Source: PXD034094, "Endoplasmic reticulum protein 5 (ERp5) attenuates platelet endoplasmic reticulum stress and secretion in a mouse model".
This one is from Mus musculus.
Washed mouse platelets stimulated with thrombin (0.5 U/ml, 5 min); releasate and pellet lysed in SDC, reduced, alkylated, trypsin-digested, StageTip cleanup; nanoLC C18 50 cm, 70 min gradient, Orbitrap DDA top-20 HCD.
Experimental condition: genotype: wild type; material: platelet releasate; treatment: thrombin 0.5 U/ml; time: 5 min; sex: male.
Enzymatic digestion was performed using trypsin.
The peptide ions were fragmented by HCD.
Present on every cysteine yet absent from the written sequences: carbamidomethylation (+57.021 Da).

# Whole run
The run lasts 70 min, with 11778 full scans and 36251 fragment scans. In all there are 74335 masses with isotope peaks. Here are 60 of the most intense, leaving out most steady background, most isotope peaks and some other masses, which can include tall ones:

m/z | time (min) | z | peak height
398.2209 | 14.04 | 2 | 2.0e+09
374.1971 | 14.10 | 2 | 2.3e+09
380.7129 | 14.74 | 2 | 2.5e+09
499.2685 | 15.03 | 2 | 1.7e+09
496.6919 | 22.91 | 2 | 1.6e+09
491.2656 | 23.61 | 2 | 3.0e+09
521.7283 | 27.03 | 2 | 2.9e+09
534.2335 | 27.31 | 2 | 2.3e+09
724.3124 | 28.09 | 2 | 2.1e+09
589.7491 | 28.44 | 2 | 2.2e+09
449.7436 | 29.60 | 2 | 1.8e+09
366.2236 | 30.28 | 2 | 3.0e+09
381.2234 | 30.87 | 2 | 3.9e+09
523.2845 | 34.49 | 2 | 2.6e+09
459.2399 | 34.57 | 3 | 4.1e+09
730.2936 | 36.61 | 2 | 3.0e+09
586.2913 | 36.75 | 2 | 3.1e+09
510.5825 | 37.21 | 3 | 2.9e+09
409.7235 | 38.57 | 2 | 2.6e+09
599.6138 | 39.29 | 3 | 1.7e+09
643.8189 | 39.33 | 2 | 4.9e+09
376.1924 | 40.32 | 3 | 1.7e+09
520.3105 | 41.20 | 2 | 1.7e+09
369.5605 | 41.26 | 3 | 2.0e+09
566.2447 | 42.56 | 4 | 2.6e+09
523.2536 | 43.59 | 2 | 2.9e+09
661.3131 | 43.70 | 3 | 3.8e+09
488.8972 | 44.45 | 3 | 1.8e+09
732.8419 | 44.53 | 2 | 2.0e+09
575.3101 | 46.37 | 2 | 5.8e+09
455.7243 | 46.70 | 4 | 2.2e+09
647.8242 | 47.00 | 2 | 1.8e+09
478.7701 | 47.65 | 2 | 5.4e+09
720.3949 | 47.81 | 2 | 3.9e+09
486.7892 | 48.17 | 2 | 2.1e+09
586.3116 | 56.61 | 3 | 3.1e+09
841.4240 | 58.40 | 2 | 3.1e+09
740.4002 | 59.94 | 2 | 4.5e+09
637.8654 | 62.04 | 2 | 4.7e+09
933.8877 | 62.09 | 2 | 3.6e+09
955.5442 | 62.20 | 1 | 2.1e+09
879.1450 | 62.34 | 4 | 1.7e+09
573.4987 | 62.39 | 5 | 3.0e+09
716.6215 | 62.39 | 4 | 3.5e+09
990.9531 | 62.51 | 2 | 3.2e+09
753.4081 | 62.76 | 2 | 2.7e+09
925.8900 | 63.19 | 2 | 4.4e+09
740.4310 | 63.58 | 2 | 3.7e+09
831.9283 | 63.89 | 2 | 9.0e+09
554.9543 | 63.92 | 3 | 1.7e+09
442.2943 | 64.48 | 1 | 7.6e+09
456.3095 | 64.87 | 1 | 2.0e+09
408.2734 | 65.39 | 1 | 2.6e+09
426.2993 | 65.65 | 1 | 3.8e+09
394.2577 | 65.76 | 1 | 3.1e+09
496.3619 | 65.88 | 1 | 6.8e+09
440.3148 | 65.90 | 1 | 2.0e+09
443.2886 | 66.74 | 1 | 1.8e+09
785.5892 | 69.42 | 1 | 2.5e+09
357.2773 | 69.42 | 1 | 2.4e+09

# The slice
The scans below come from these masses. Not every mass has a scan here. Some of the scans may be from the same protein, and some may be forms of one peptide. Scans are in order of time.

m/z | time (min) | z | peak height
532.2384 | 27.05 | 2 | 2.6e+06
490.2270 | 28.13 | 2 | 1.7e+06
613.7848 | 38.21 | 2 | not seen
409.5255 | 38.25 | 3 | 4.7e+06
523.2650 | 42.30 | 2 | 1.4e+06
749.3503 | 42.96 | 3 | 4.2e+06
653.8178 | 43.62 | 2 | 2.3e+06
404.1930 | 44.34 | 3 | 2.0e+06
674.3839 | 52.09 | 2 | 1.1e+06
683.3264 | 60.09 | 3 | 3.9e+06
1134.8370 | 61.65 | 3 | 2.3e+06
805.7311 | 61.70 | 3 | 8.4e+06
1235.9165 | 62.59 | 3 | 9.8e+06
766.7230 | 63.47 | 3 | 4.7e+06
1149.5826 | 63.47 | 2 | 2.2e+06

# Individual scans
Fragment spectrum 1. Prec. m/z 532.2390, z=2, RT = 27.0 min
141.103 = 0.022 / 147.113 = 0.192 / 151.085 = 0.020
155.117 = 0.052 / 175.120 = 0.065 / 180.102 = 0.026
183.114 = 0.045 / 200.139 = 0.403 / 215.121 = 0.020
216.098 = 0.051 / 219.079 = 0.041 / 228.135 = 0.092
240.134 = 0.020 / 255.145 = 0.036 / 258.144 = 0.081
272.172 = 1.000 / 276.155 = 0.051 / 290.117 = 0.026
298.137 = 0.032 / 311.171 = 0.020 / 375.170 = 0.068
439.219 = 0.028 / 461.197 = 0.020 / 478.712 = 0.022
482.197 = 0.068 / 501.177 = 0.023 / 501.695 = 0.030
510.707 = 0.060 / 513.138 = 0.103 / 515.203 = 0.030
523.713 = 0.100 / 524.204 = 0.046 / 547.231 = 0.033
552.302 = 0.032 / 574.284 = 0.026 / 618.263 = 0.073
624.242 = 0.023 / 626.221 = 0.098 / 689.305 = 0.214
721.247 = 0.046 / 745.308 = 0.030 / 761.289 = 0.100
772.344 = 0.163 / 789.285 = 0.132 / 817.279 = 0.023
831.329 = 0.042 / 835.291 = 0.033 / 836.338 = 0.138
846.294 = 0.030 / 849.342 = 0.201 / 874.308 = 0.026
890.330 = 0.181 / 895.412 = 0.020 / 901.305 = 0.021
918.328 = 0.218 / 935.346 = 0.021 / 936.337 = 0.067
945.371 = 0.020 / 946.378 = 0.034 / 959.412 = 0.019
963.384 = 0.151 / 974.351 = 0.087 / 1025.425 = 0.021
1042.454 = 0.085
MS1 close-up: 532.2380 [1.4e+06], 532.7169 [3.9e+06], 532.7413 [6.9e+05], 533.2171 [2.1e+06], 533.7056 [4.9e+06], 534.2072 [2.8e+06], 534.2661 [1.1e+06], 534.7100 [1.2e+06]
Best candidate: NIM[Oxidation]AACDPR
Estimated confidence: fairly confident
From: Tubulin beta-1 chain (Tubb1, A2AQ07)
Interpreted peaks:
175.120  y1
200.139  a2
219.079  M[Oxidation]A internal
228.135  b2
255.145  y2-NH3
272.172  y2
290.117  M[Oxidation]AA internal
311.171  b3-CH4SO
375.170  b3
547.231  y4
618.263  y5
689.305  y6
772.344  y7-CH4SO
836.338  y7

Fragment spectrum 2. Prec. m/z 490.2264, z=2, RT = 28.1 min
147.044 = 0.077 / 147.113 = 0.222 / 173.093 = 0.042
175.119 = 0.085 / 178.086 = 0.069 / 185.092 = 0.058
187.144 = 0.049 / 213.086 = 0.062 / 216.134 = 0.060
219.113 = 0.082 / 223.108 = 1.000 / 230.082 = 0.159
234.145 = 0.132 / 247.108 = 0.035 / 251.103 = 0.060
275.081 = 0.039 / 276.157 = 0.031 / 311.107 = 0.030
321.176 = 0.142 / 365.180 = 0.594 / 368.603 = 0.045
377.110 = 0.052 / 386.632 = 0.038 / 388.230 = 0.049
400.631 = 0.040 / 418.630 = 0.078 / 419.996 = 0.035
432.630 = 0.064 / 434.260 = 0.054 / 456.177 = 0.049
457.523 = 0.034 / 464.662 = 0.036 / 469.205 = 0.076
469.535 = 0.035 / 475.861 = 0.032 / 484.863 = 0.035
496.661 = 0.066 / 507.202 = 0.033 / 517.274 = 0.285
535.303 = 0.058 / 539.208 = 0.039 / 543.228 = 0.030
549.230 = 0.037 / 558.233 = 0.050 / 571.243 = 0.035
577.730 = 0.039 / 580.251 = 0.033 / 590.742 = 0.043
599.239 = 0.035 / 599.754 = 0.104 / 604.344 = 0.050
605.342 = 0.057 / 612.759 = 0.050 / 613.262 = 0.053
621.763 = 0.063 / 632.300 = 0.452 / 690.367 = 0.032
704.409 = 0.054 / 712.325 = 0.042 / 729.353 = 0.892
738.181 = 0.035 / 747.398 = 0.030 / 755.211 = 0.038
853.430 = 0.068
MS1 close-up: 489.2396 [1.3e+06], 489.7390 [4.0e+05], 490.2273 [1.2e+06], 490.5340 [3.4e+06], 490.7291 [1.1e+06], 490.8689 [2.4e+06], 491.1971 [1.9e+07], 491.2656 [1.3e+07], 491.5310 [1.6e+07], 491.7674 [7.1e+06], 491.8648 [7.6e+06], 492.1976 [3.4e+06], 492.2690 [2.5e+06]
Best candidate: SYPDENVR
Estimated confidence: confident
From: Expressed sequence AI182371 (AI182371, A2AS37)
Interpreted peaks:
175.119  y1
185.092  PD-CO internal
213.086  PD internal
223.108  a2
251.103  b2
365.180  y6²⁺
388.230  y3
517.274  y4
632.300  y5
712.325  y6-NH3
729.353  y6

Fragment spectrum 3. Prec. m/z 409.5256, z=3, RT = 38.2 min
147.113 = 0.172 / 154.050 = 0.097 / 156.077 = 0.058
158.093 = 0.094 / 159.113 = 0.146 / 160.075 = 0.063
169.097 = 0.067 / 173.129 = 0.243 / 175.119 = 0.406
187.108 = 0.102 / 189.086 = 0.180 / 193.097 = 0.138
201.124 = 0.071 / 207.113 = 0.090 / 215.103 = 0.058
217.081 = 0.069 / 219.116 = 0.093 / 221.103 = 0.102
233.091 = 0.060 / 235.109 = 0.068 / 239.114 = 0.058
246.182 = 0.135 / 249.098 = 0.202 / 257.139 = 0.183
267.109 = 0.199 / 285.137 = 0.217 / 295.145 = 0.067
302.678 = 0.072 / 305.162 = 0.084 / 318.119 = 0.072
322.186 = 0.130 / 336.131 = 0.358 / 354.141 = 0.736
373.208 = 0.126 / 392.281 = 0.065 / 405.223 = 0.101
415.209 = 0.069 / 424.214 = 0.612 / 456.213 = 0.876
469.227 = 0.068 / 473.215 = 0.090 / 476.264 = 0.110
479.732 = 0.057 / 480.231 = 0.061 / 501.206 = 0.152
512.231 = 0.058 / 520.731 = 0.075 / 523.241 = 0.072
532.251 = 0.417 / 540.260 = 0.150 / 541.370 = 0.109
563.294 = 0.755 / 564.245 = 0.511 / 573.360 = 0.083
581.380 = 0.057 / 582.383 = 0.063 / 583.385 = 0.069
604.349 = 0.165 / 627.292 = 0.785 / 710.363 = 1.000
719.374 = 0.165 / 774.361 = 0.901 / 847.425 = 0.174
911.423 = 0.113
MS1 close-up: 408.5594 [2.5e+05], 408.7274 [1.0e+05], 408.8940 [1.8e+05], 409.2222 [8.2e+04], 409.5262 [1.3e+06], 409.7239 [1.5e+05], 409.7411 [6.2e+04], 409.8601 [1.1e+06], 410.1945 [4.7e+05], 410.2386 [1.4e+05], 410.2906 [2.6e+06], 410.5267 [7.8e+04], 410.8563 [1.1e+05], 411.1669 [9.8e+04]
Best candidate: VSEHFSAM[Oxidation]FR
Estimated confidence: confident
From: Tubulin beta-1 chain (Tubb1, A2AQ07)
Interpreted peaks:
158.093  y1-NH3
159.113  a2
169.097  b2-H2O
175.119  y1
187.108  b2
305.162  y2-NH3
322.186  y2
336.131  SEH-H2O internal
354.141  SEH internal
405.223  y3-CH4SO
424.214  y7-CH4SO²⁺
456.213  y7²⁺
469.227  y3
476.264  y4-CH4SO
501.206  SEHF internal
520.731  y8²⁺
540.260  y4
563.294  y5-CH4SO
627.292  y5
710.363  y6-CH4SO
774.361  y6
847.425  y7-CH4SO
911.423  y7

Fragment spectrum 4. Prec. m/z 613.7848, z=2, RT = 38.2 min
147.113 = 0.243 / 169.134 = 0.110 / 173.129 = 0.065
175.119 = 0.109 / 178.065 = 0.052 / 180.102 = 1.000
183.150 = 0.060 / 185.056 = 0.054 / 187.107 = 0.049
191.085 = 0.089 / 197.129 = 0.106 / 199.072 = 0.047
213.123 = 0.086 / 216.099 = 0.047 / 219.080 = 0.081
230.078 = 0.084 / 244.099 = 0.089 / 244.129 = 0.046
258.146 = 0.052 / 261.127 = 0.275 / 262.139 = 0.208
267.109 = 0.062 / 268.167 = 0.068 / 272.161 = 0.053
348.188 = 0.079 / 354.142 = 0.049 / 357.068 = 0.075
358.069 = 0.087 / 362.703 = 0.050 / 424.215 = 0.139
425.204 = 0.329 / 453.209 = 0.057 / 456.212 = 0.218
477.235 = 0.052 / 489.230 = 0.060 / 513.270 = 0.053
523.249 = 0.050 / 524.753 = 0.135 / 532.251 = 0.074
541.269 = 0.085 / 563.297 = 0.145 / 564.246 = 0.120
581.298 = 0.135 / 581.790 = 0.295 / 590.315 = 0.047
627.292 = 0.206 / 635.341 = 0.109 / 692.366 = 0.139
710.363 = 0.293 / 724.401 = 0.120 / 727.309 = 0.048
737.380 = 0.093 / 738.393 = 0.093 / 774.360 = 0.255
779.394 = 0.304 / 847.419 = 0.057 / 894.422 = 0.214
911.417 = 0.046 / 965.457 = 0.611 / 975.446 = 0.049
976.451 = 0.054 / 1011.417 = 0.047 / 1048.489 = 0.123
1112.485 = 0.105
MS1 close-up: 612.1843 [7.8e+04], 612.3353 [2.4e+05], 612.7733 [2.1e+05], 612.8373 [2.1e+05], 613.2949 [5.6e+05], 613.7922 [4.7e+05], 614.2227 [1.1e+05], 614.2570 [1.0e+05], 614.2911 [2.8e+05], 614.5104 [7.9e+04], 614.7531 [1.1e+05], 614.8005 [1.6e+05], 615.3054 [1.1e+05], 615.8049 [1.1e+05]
Same neutral mass as scan 3, in a different charge state and at about the same time. Recurring here: scan 3's b2, y1, y5, y6, y7 and y7²⁺.
Best candidate: VSEHFSAM[Oxidation]FR
Estimated confidence: fairly confident
From: Tubulin beta-1 chain (Tubb1, A2AQ07)
Interpreted peaks:
175.119  y1
187.107  b2
424.215  y7-CH4SO²⁺
453.209  b4
456.212  y7²⁺
532.251  y9-CH4SO²⁺
564.246  y9²⁺
627.292  y5
710.363  y6-CH4SO
774.360  y6
847.419  y7-CH4SO
911.417  y7

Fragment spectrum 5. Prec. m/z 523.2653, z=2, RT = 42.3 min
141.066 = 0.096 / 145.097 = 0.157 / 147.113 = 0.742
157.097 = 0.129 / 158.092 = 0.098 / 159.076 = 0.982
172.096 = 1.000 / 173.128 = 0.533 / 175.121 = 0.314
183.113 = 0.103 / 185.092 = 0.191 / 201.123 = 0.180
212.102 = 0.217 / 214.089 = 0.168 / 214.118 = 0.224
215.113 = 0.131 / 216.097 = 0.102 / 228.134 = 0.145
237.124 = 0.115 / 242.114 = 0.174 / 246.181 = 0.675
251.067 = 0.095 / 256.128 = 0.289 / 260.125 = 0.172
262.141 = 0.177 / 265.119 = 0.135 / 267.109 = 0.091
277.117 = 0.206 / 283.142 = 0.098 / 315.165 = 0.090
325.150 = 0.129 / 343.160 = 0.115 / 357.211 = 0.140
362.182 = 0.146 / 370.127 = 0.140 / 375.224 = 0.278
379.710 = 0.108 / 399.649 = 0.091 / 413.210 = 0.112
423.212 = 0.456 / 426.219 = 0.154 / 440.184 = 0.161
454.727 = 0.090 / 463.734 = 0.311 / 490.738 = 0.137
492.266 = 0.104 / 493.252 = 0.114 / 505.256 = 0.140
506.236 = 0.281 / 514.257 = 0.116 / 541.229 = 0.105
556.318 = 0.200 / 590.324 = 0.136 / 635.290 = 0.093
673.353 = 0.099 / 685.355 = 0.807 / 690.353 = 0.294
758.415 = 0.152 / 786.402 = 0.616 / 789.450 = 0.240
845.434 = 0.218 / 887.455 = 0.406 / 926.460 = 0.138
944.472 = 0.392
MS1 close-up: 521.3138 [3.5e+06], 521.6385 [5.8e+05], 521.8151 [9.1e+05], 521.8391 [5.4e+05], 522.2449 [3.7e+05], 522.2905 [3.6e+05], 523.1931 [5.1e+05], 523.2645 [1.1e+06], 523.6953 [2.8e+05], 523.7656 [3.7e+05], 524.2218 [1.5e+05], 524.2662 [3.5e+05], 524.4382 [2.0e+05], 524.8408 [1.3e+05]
Best candidate: TGTTYFEVK
Estimated confidence: confident
From: Expressed sequence AI182371 (AI182371, A2AS37)
Interpreted peaks:
141.066  b2-H2O
147.113  y1
159.076  b2
237.124  TY-CO internal
242.114  b3-H2O
246.181  y2
260.125  b3
265.119  TY internal
277.117  FE internal
343.160  b4-H2O
357.211  y3-H2O
375.224  y3
440.184  YFE internal
463.734  y8-H2O²⁺
514.257  precursor-H2O²⁺
541.229  TYFE internal
685.355  y5
786.402  y6
887.455  y7
926.460  y8-H2O
944.472  y8

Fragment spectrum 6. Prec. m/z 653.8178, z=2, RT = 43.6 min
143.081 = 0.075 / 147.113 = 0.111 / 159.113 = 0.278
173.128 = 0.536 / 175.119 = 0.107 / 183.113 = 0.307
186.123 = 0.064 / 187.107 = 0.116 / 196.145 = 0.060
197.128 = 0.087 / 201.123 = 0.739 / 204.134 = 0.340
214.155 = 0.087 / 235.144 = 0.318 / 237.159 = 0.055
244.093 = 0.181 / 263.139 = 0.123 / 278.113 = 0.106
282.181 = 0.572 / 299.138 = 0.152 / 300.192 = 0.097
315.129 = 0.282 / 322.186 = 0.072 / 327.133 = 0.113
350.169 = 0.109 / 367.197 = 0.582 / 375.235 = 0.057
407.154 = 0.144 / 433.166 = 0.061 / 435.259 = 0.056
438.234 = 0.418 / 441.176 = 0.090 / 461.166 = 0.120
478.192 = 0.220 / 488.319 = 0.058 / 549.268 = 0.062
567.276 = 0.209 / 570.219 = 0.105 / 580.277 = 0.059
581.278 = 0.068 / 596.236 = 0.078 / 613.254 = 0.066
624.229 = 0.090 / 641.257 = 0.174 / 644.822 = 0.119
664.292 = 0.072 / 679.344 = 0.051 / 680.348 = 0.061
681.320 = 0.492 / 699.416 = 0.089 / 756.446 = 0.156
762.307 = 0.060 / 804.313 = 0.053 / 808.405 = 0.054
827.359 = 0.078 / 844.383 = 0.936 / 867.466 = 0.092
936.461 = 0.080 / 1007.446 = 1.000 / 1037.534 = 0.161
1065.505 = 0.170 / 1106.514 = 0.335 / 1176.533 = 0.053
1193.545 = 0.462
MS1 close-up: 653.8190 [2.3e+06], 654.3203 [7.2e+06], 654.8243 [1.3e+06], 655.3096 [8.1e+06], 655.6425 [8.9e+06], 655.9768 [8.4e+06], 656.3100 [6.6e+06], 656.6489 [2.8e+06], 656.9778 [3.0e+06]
Best candidate: ISVYYNEAYGK
Estimated confidence: confident
From: Tubulin beta-1 chain (Tubb1, A2AQ07)
Interpreted peaks:
147.113  y1
173.128  a2
183.113  b2-H2O
186.123  y2-H2O
187.107  y2-NH3
201.123  b2
204.134  y2
235.144  VY-CO internal
244.093  NE internal
263.139  VY internal
278.113  YN internal
282.181  b3-H2O
299.138  YY-CO internal
300.192  b3
315.129  NEA internal
327.133  YY internal
350.169  y3-NH3
367.197  y3
407.154  YNE internal
438.234  y4
441.176  YYN internal
478.192  YNEA internal
549.268  y5-H2O
567.276  y5
570.219  YYNE internal
664.292  y6-NH3
681.320  y6
827.359  y7-NH3
844.383  y7
1007.446  y8
1106.514  y9
1193.545  y10

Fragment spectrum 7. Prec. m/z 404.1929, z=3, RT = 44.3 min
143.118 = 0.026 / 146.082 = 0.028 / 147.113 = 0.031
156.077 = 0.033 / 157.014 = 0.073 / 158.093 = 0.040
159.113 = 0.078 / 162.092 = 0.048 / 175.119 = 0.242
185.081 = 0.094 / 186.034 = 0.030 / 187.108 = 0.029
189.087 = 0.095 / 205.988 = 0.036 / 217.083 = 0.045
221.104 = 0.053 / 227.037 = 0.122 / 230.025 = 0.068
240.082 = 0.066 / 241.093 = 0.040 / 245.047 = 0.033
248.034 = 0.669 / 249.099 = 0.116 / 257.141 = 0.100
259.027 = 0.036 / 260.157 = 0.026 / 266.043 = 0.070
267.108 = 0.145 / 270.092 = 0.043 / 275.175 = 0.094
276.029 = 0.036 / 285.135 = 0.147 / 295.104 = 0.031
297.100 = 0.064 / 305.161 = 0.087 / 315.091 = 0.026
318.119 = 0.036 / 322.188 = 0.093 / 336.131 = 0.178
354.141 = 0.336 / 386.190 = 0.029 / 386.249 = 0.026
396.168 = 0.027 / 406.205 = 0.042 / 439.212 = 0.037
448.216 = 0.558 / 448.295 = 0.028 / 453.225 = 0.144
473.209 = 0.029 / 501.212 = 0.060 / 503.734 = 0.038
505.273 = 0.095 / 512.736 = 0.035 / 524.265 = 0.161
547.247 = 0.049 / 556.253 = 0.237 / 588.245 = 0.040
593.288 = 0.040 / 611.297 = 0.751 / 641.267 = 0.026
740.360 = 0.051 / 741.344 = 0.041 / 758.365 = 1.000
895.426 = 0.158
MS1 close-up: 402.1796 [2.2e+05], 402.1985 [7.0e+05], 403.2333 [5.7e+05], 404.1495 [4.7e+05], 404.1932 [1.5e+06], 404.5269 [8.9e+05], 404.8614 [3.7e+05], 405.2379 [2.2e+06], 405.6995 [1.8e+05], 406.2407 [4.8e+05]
Against scan 3, the neutral mass is about 16.00 Da lighter. Shared peaks include scan 3's b2, y1 and y2. Moved by the same mass: that scan's y3 to 453.225, y4 to 524.265, y5 to 611.297, y6 to 758.365, y7 to 895.426.
Best candidate: VSEHFSAMFR
Estimated confidence: confident
From: Tubulin beta-1 chain (Tubb1, A2AQ07)
Interpreted peaks:
158.093  y1-NH3
159.113  a2
175.119  y1
187.108  b2
189.087  SE-CO internal
217.083  SE internal
249.099  EH-H2O internal
257.141  HF-CO internal
267.108  EH internal
285.135  HF internal
305.161  y2-NH3
322.188  y2
336.131  SEH-H2O internal
354.141  SEH internal
439.212  y7-H2O²⁺
448.216  y7²⁺
453.225  y3
501.212  SEHF internal
503.734  y8-H2O²⁺
512.736  y8²⁺
524.265  y4
547.247  y9-H2O²⁺
556.253  y9²⁺
593.288  y5-H2O
611.297  y5
740.360  y6-H2O
741.344  y6-NH3
758.365  y6
895.426  y7

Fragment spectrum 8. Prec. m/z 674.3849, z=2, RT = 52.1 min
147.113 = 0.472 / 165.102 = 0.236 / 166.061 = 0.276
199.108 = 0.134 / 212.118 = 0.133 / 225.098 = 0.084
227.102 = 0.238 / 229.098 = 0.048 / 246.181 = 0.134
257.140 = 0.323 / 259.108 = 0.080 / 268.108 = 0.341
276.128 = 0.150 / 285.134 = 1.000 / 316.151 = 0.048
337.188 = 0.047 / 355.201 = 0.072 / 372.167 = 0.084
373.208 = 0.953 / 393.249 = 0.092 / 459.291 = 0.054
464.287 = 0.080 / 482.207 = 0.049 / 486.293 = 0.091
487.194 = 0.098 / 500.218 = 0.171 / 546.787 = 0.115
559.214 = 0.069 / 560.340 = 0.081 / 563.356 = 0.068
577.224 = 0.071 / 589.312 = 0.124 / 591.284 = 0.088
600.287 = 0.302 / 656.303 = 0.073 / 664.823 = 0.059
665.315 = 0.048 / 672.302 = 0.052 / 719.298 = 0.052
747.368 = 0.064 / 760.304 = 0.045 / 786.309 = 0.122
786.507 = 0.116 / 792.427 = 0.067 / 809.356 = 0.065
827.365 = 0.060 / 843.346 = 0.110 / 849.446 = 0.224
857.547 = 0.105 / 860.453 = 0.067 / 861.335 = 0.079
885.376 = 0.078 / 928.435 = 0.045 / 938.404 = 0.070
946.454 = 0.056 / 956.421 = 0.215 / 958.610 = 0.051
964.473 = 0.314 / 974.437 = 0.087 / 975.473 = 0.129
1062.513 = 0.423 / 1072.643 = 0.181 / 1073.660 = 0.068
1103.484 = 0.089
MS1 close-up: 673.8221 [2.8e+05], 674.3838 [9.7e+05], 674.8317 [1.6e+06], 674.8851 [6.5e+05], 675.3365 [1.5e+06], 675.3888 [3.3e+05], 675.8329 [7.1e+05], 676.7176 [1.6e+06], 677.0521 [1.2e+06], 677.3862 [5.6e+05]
Best candidate: FQNTAILTIQAK
Estimated confidence: fairly confident
From: Expressed sequence AI182371 (AI182371, A2AS37)
Interpreted peaks:
147.113  y1
259.108  b2-NH3
372.167  b3-H2O
459.291  y4
560.340  y5
786.507  y7
857.547  y8
1072.643  y10

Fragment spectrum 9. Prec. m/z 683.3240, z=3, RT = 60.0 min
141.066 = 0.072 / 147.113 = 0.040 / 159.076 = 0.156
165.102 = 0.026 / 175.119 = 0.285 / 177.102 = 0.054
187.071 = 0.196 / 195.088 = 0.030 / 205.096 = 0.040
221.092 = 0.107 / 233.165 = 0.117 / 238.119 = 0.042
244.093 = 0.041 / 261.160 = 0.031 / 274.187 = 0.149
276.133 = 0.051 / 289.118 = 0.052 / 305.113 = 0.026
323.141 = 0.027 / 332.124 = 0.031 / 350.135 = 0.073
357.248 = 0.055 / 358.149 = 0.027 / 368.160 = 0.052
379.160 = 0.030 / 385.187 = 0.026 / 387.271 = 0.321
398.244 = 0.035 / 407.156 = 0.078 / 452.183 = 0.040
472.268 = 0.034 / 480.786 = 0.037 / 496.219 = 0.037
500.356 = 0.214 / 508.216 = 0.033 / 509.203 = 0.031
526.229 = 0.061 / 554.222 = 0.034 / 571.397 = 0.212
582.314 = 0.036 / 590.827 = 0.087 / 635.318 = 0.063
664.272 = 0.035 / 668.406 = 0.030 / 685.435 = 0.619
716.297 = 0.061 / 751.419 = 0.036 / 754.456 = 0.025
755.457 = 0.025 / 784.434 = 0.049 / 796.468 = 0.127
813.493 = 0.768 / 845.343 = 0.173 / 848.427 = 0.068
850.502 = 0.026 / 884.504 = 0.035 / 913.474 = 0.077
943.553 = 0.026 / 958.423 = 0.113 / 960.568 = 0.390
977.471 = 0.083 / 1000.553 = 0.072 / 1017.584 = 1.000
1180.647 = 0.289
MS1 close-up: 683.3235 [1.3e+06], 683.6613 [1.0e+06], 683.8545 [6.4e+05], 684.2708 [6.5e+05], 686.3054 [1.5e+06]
Best candidate: GHYTEGAELIENVM[Oxidation]DVVR
Estimated confidence: fairly confident
From: Tubulin beta-1 chain (Tubb1, A2AQ07)
Interpreted peaks:
175.119  y1
195.088  b2
274.187  y2
358.149  b3
635.318  y5
716.297  b7
784.434  y7-CH4SO
845.343  b8
848.427  y7
913.474  y8-CH4SO
958.423  b9
977.471  y8

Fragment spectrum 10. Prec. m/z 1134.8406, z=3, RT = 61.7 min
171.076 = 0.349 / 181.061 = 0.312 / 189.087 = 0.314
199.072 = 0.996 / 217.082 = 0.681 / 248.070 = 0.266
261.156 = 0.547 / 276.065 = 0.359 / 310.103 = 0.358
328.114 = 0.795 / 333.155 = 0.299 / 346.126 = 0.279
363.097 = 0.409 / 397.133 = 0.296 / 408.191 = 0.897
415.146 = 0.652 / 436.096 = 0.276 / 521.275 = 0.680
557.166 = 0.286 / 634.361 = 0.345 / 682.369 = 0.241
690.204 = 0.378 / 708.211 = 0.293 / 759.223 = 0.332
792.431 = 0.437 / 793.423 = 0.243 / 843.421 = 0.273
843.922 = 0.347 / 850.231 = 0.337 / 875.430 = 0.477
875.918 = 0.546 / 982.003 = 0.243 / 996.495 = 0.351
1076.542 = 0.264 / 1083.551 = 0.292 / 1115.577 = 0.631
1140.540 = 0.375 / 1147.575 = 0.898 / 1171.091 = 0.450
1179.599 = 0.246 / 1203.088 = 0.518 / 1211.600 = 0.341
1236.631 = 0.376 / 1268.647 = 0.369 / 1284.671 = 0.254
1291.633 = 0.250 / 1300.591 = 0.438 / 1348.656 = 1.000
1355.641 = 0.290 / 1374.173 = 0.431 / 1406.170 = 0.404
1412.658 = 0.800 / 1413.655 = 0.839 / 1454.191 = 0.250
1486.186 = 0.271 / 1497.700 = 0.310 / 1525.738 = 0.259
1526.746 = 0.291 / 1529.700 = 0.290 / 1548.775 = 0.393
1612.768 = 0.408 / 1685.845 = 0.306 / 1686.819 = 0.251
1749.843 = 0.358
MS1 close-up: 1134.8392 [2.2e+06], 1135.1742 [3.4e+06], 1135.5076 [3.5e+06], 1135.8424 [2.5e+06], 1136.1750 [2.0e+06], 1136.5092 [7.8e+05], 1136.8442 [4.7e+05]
Best candidate: ESESCDCLQGFQIVHSLGGGTGSGM[Oxidation]GTLLM[Oxidation]NK
Estimated confidence: confident
From: Tubulin beta-1 chain (Tubb1, A2AQ07)
Interpreted peaks:
189.087  a2
199.072  b2-H2O
217.082  b2
248.070  SC internal
261.156  y2
276.065  CD internal
328.114  b3-H2O
333.155  QGF internal
346.126  b3
363.097  SCD internal
408.191  y3
415.146  b4-H2O
436.096  CDC internal
521.275  y4
634.361  y5
690.204  b6-H2O
708.211  b6
792.431  y7
843.421  y18-CH4SO²⁺
843.922  y18-CH4SO²⁺ iso1
850.231  b7-H2O
875.430  y18²⁺
996.495  y9
1076.542  y11-CH4SO
1115.577  y23-CH4SO²⁺
1140.540  y11
1147.575  y23²⁺
1179.599  y24-CH4SO²⁺
1203.088  y24-NH3²⁺
1211.600  y24²⁺
1291.633  y14-CH4SO
1348.656  y15-CH4SO
1355.641  y14
1412.658  y15
1413.655  y15 iso1
1525.738  y16
1526.746  y16 iso1
1548.775  y17-CH4SO
1612.768  y17
1749.843  y18

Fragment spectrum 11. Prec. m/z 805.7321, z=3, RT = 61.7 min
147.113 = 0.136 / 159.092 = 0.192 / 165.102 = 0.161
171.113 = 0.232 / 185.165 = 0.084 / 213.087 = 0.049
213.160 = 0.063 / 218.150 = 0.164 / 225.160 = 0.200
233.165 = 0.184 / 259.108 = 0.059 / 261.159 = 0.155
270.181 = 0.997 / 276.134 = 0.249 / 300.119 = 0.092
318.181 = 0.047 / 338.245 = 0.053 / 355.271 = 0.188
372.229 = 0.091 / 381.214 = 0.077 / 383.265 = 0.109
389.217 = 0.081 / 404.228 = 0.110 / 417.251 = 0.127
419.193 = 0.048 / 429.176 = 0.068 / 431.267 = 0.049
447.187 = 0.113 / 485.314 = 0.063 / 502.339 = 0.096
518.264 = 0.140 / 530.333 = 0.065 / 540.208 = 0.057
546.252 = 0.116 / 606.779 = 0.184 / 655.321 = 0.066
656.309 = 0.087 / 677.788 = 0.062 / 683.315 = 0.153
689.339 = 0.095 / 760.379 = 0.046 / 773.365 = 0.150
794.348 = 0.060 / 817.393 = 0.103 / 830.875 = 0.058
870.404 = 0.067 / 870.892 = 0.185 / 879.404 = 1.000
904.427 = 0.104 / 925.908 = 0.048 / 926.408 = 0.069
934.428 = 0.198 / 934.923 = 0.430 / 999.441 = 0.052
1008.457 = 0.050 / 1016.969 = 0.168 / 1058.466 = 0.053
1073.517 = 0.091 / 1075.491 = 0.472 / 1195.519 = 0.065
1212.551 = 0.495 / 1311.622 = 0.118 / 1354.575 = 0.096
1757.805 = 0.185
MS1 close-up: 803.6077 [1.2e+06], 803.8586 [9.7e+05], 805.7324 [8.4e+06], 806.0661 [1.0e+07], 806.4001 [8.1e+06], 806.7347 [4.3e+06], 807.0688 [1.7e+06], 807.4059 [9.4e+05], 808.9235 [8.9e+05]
Best candidate: LGVLFQPDSFVHGNSGAGNNWAK
Estimated confidence: confident
From: Tubulin beta-1 chain (Tubb1, A2AQ07)
Interpreted peaks:
147.113  y1
159.092  Imm-W
171.113  b2
185.165  VL-CO internal
213.087  PD internal
213.160  VL internal
218.150  y2
233.165  LF-CO internal
261.159  LF internal
270.181  b3
276.134  FQ internal
300.119  PDS internal
355.271  a4
383.265  b4
389.217  LFQ internal
404.228  y3
417.251  GVLF internal
447.187  PDSF internal
502.339  a5
530.333  b5
546.252  PDSFV internal
606.779  y12²⁺
656.309  y13²⁺
683.315  PDSFVH internal
689.339  y6
760.379  y7
773.365  y15²⁺
817.393  y8
830.875  y16²⁺
870.404  y17-H2O²⁺
870.892  y17-NH3²⁺
879.404  y17²⁺
904.427  y9
934.428  y18-H2O²⁺
934.923  y18-NH3²⁺
1008.457  y19-NH3²⁺
1016.969  y19²⁺
1058.466  y11-NH3
1073.517  y20²⁺
1075.491  y11
1195.519  y12-NH3
1212.551  y12
1311.622  y13
1757.805  y17

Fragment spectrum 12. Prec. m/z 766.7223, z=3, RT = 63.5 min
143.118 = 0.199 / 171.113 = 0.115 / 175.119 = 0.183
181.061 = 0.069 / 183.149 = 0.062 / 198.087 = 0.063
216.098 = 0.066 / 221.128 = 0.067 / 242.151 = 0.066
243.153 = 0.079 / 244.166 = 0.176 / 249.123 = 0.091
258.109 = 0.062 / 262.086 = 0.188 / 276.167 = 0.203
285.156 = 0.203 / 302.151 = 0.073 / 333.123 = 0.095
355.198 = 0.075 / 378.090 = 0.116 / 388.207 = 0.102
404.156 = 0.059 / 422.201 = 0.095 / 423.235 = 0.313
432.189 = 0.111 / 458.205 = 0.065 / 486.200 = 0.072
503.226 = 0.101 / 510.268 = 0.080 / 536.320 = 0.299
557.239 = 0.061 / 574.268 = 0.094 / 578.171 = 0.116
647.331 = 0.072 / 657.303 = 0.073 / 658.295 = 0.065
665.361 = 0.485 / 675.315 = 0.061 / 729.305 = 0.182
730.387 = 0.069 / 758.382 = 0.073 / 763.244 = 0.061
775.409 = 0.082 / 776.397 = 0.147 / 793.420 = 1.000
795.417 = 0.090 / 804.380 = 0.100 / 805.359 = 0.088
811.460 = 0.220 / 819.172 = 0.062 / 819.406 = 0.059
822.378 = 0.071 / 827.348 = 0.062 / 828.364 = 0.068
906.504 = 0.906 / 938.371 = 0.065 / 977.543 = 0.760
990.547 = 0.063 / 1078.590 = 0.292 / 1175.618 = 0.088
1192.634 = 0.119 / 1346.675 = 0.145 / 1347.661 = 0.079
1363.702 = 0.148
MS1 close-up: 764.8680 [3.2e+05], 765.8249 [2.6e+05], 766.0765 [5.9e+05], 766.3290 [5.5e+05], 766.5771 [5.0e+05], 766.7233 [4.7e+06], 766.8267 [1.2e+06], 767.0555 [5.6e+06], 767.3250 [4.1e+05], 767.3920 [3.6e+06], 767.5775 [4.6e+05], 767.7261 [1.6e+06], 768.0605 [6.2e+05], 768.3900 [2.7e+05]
Best candidate: GLNM[Oxidation]AATFLGNNTAIQELFTR
Estimated confidence: confident
From: Tubulin beta-1 chain (Tubb1, A2AQ07)
Interpreted peaks:
143.118  a2
171.113  b2
175.119  y1
198.087  NT-H2O internal
216.098  NT internal
221.128  TF-CO internal
242.151  IQ internal
249.123  TF internal
258.109  QE internal
262.086  NM[Oxidation] internal
276.167  y2
285.156  b3
333.123  NM[Oxidation]A internal
388.207  y6-H2O²⁺
423.235  y3
432.189  b4
486.200  b5-NH3
503.226  b5
510.268  b6-CH4SO
536.320  y4
557.239  b6-NH3
574.268  b6
657.303  b7-H2O
665.361  y5
675.315  b7
730.387  y13-NH3²⁺
758.382  b8-CH4SO
775.409  y6-H2O
776.397  y6-NH3
793.420  y6
805.359  b8-NH3
822.378  b8
906.504  y7
977.543  y8
1078.590  y9
1192.634  y10
1346.675  y12-NH3
1363.702  y12

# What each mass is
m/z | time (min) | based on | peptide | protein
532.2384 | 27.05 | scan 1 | NIM[Oxidation]AACDPR | Tubb1
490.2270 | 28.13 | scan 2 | SYPDENVR | Expressed sequence AI182371 (A2AS37)
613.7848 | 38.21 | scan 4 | VSEHFSAM[Oxidation]FR | Tubb1
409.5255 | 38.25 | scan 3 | VSEHFSAM[Oxidation]FR | Tubb1
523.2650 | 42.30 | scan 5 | TGTTYFEVK | Expressed sequence AI182371 (A2AS37)
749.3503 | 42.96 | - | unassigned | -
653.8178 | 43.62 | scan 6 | ISVYYNEAYGK | Tubb1
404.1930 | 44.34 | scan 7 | VSEHFSAMFR | Tubb1
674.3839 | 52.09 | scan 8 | FQNTAILTIQAK | Expressed sequence AI182371 (A2AS37)
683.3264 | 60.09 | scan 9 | GHYTEGAELIENVM[Oxidation]DVVR | Tubb1
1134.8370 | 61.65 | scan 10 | ESESCDCLQGFQIVHSLGGGTGSGM[Oxidation]GTLLM[Oxidation]NK | Tubb1
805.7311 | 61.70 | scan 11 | LGVLFQPDSFVHGNSGAGNNWAK | Tubb1
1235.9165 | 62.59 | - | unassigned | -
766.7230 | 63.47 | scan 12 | GLNM[Oxidation]AATFLGNNTAIQELFTR | Tubb1
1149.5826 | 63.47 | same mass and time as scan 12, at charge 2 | GLNM[Oxidation]AATFLGNNTAIQELFTR | Tubb1

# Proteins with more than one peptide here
- Scans 1, 3, 4, 6, 7, 9, 10, 11 and 12: 7 peptides of Tubulin beta-1 chain (Tubb1, A2AQ07). These scans cover residues 47-57, 81-121, 123-154, 298-306 and 360-390 of its 451 residues.
- Scans 2, 5 and 8: 3 peptides of Expressed sequence AI182371 (AI182371, A2AS37). These scans cover residues 66-73, 87-98 and 220-228 of its 356 residues.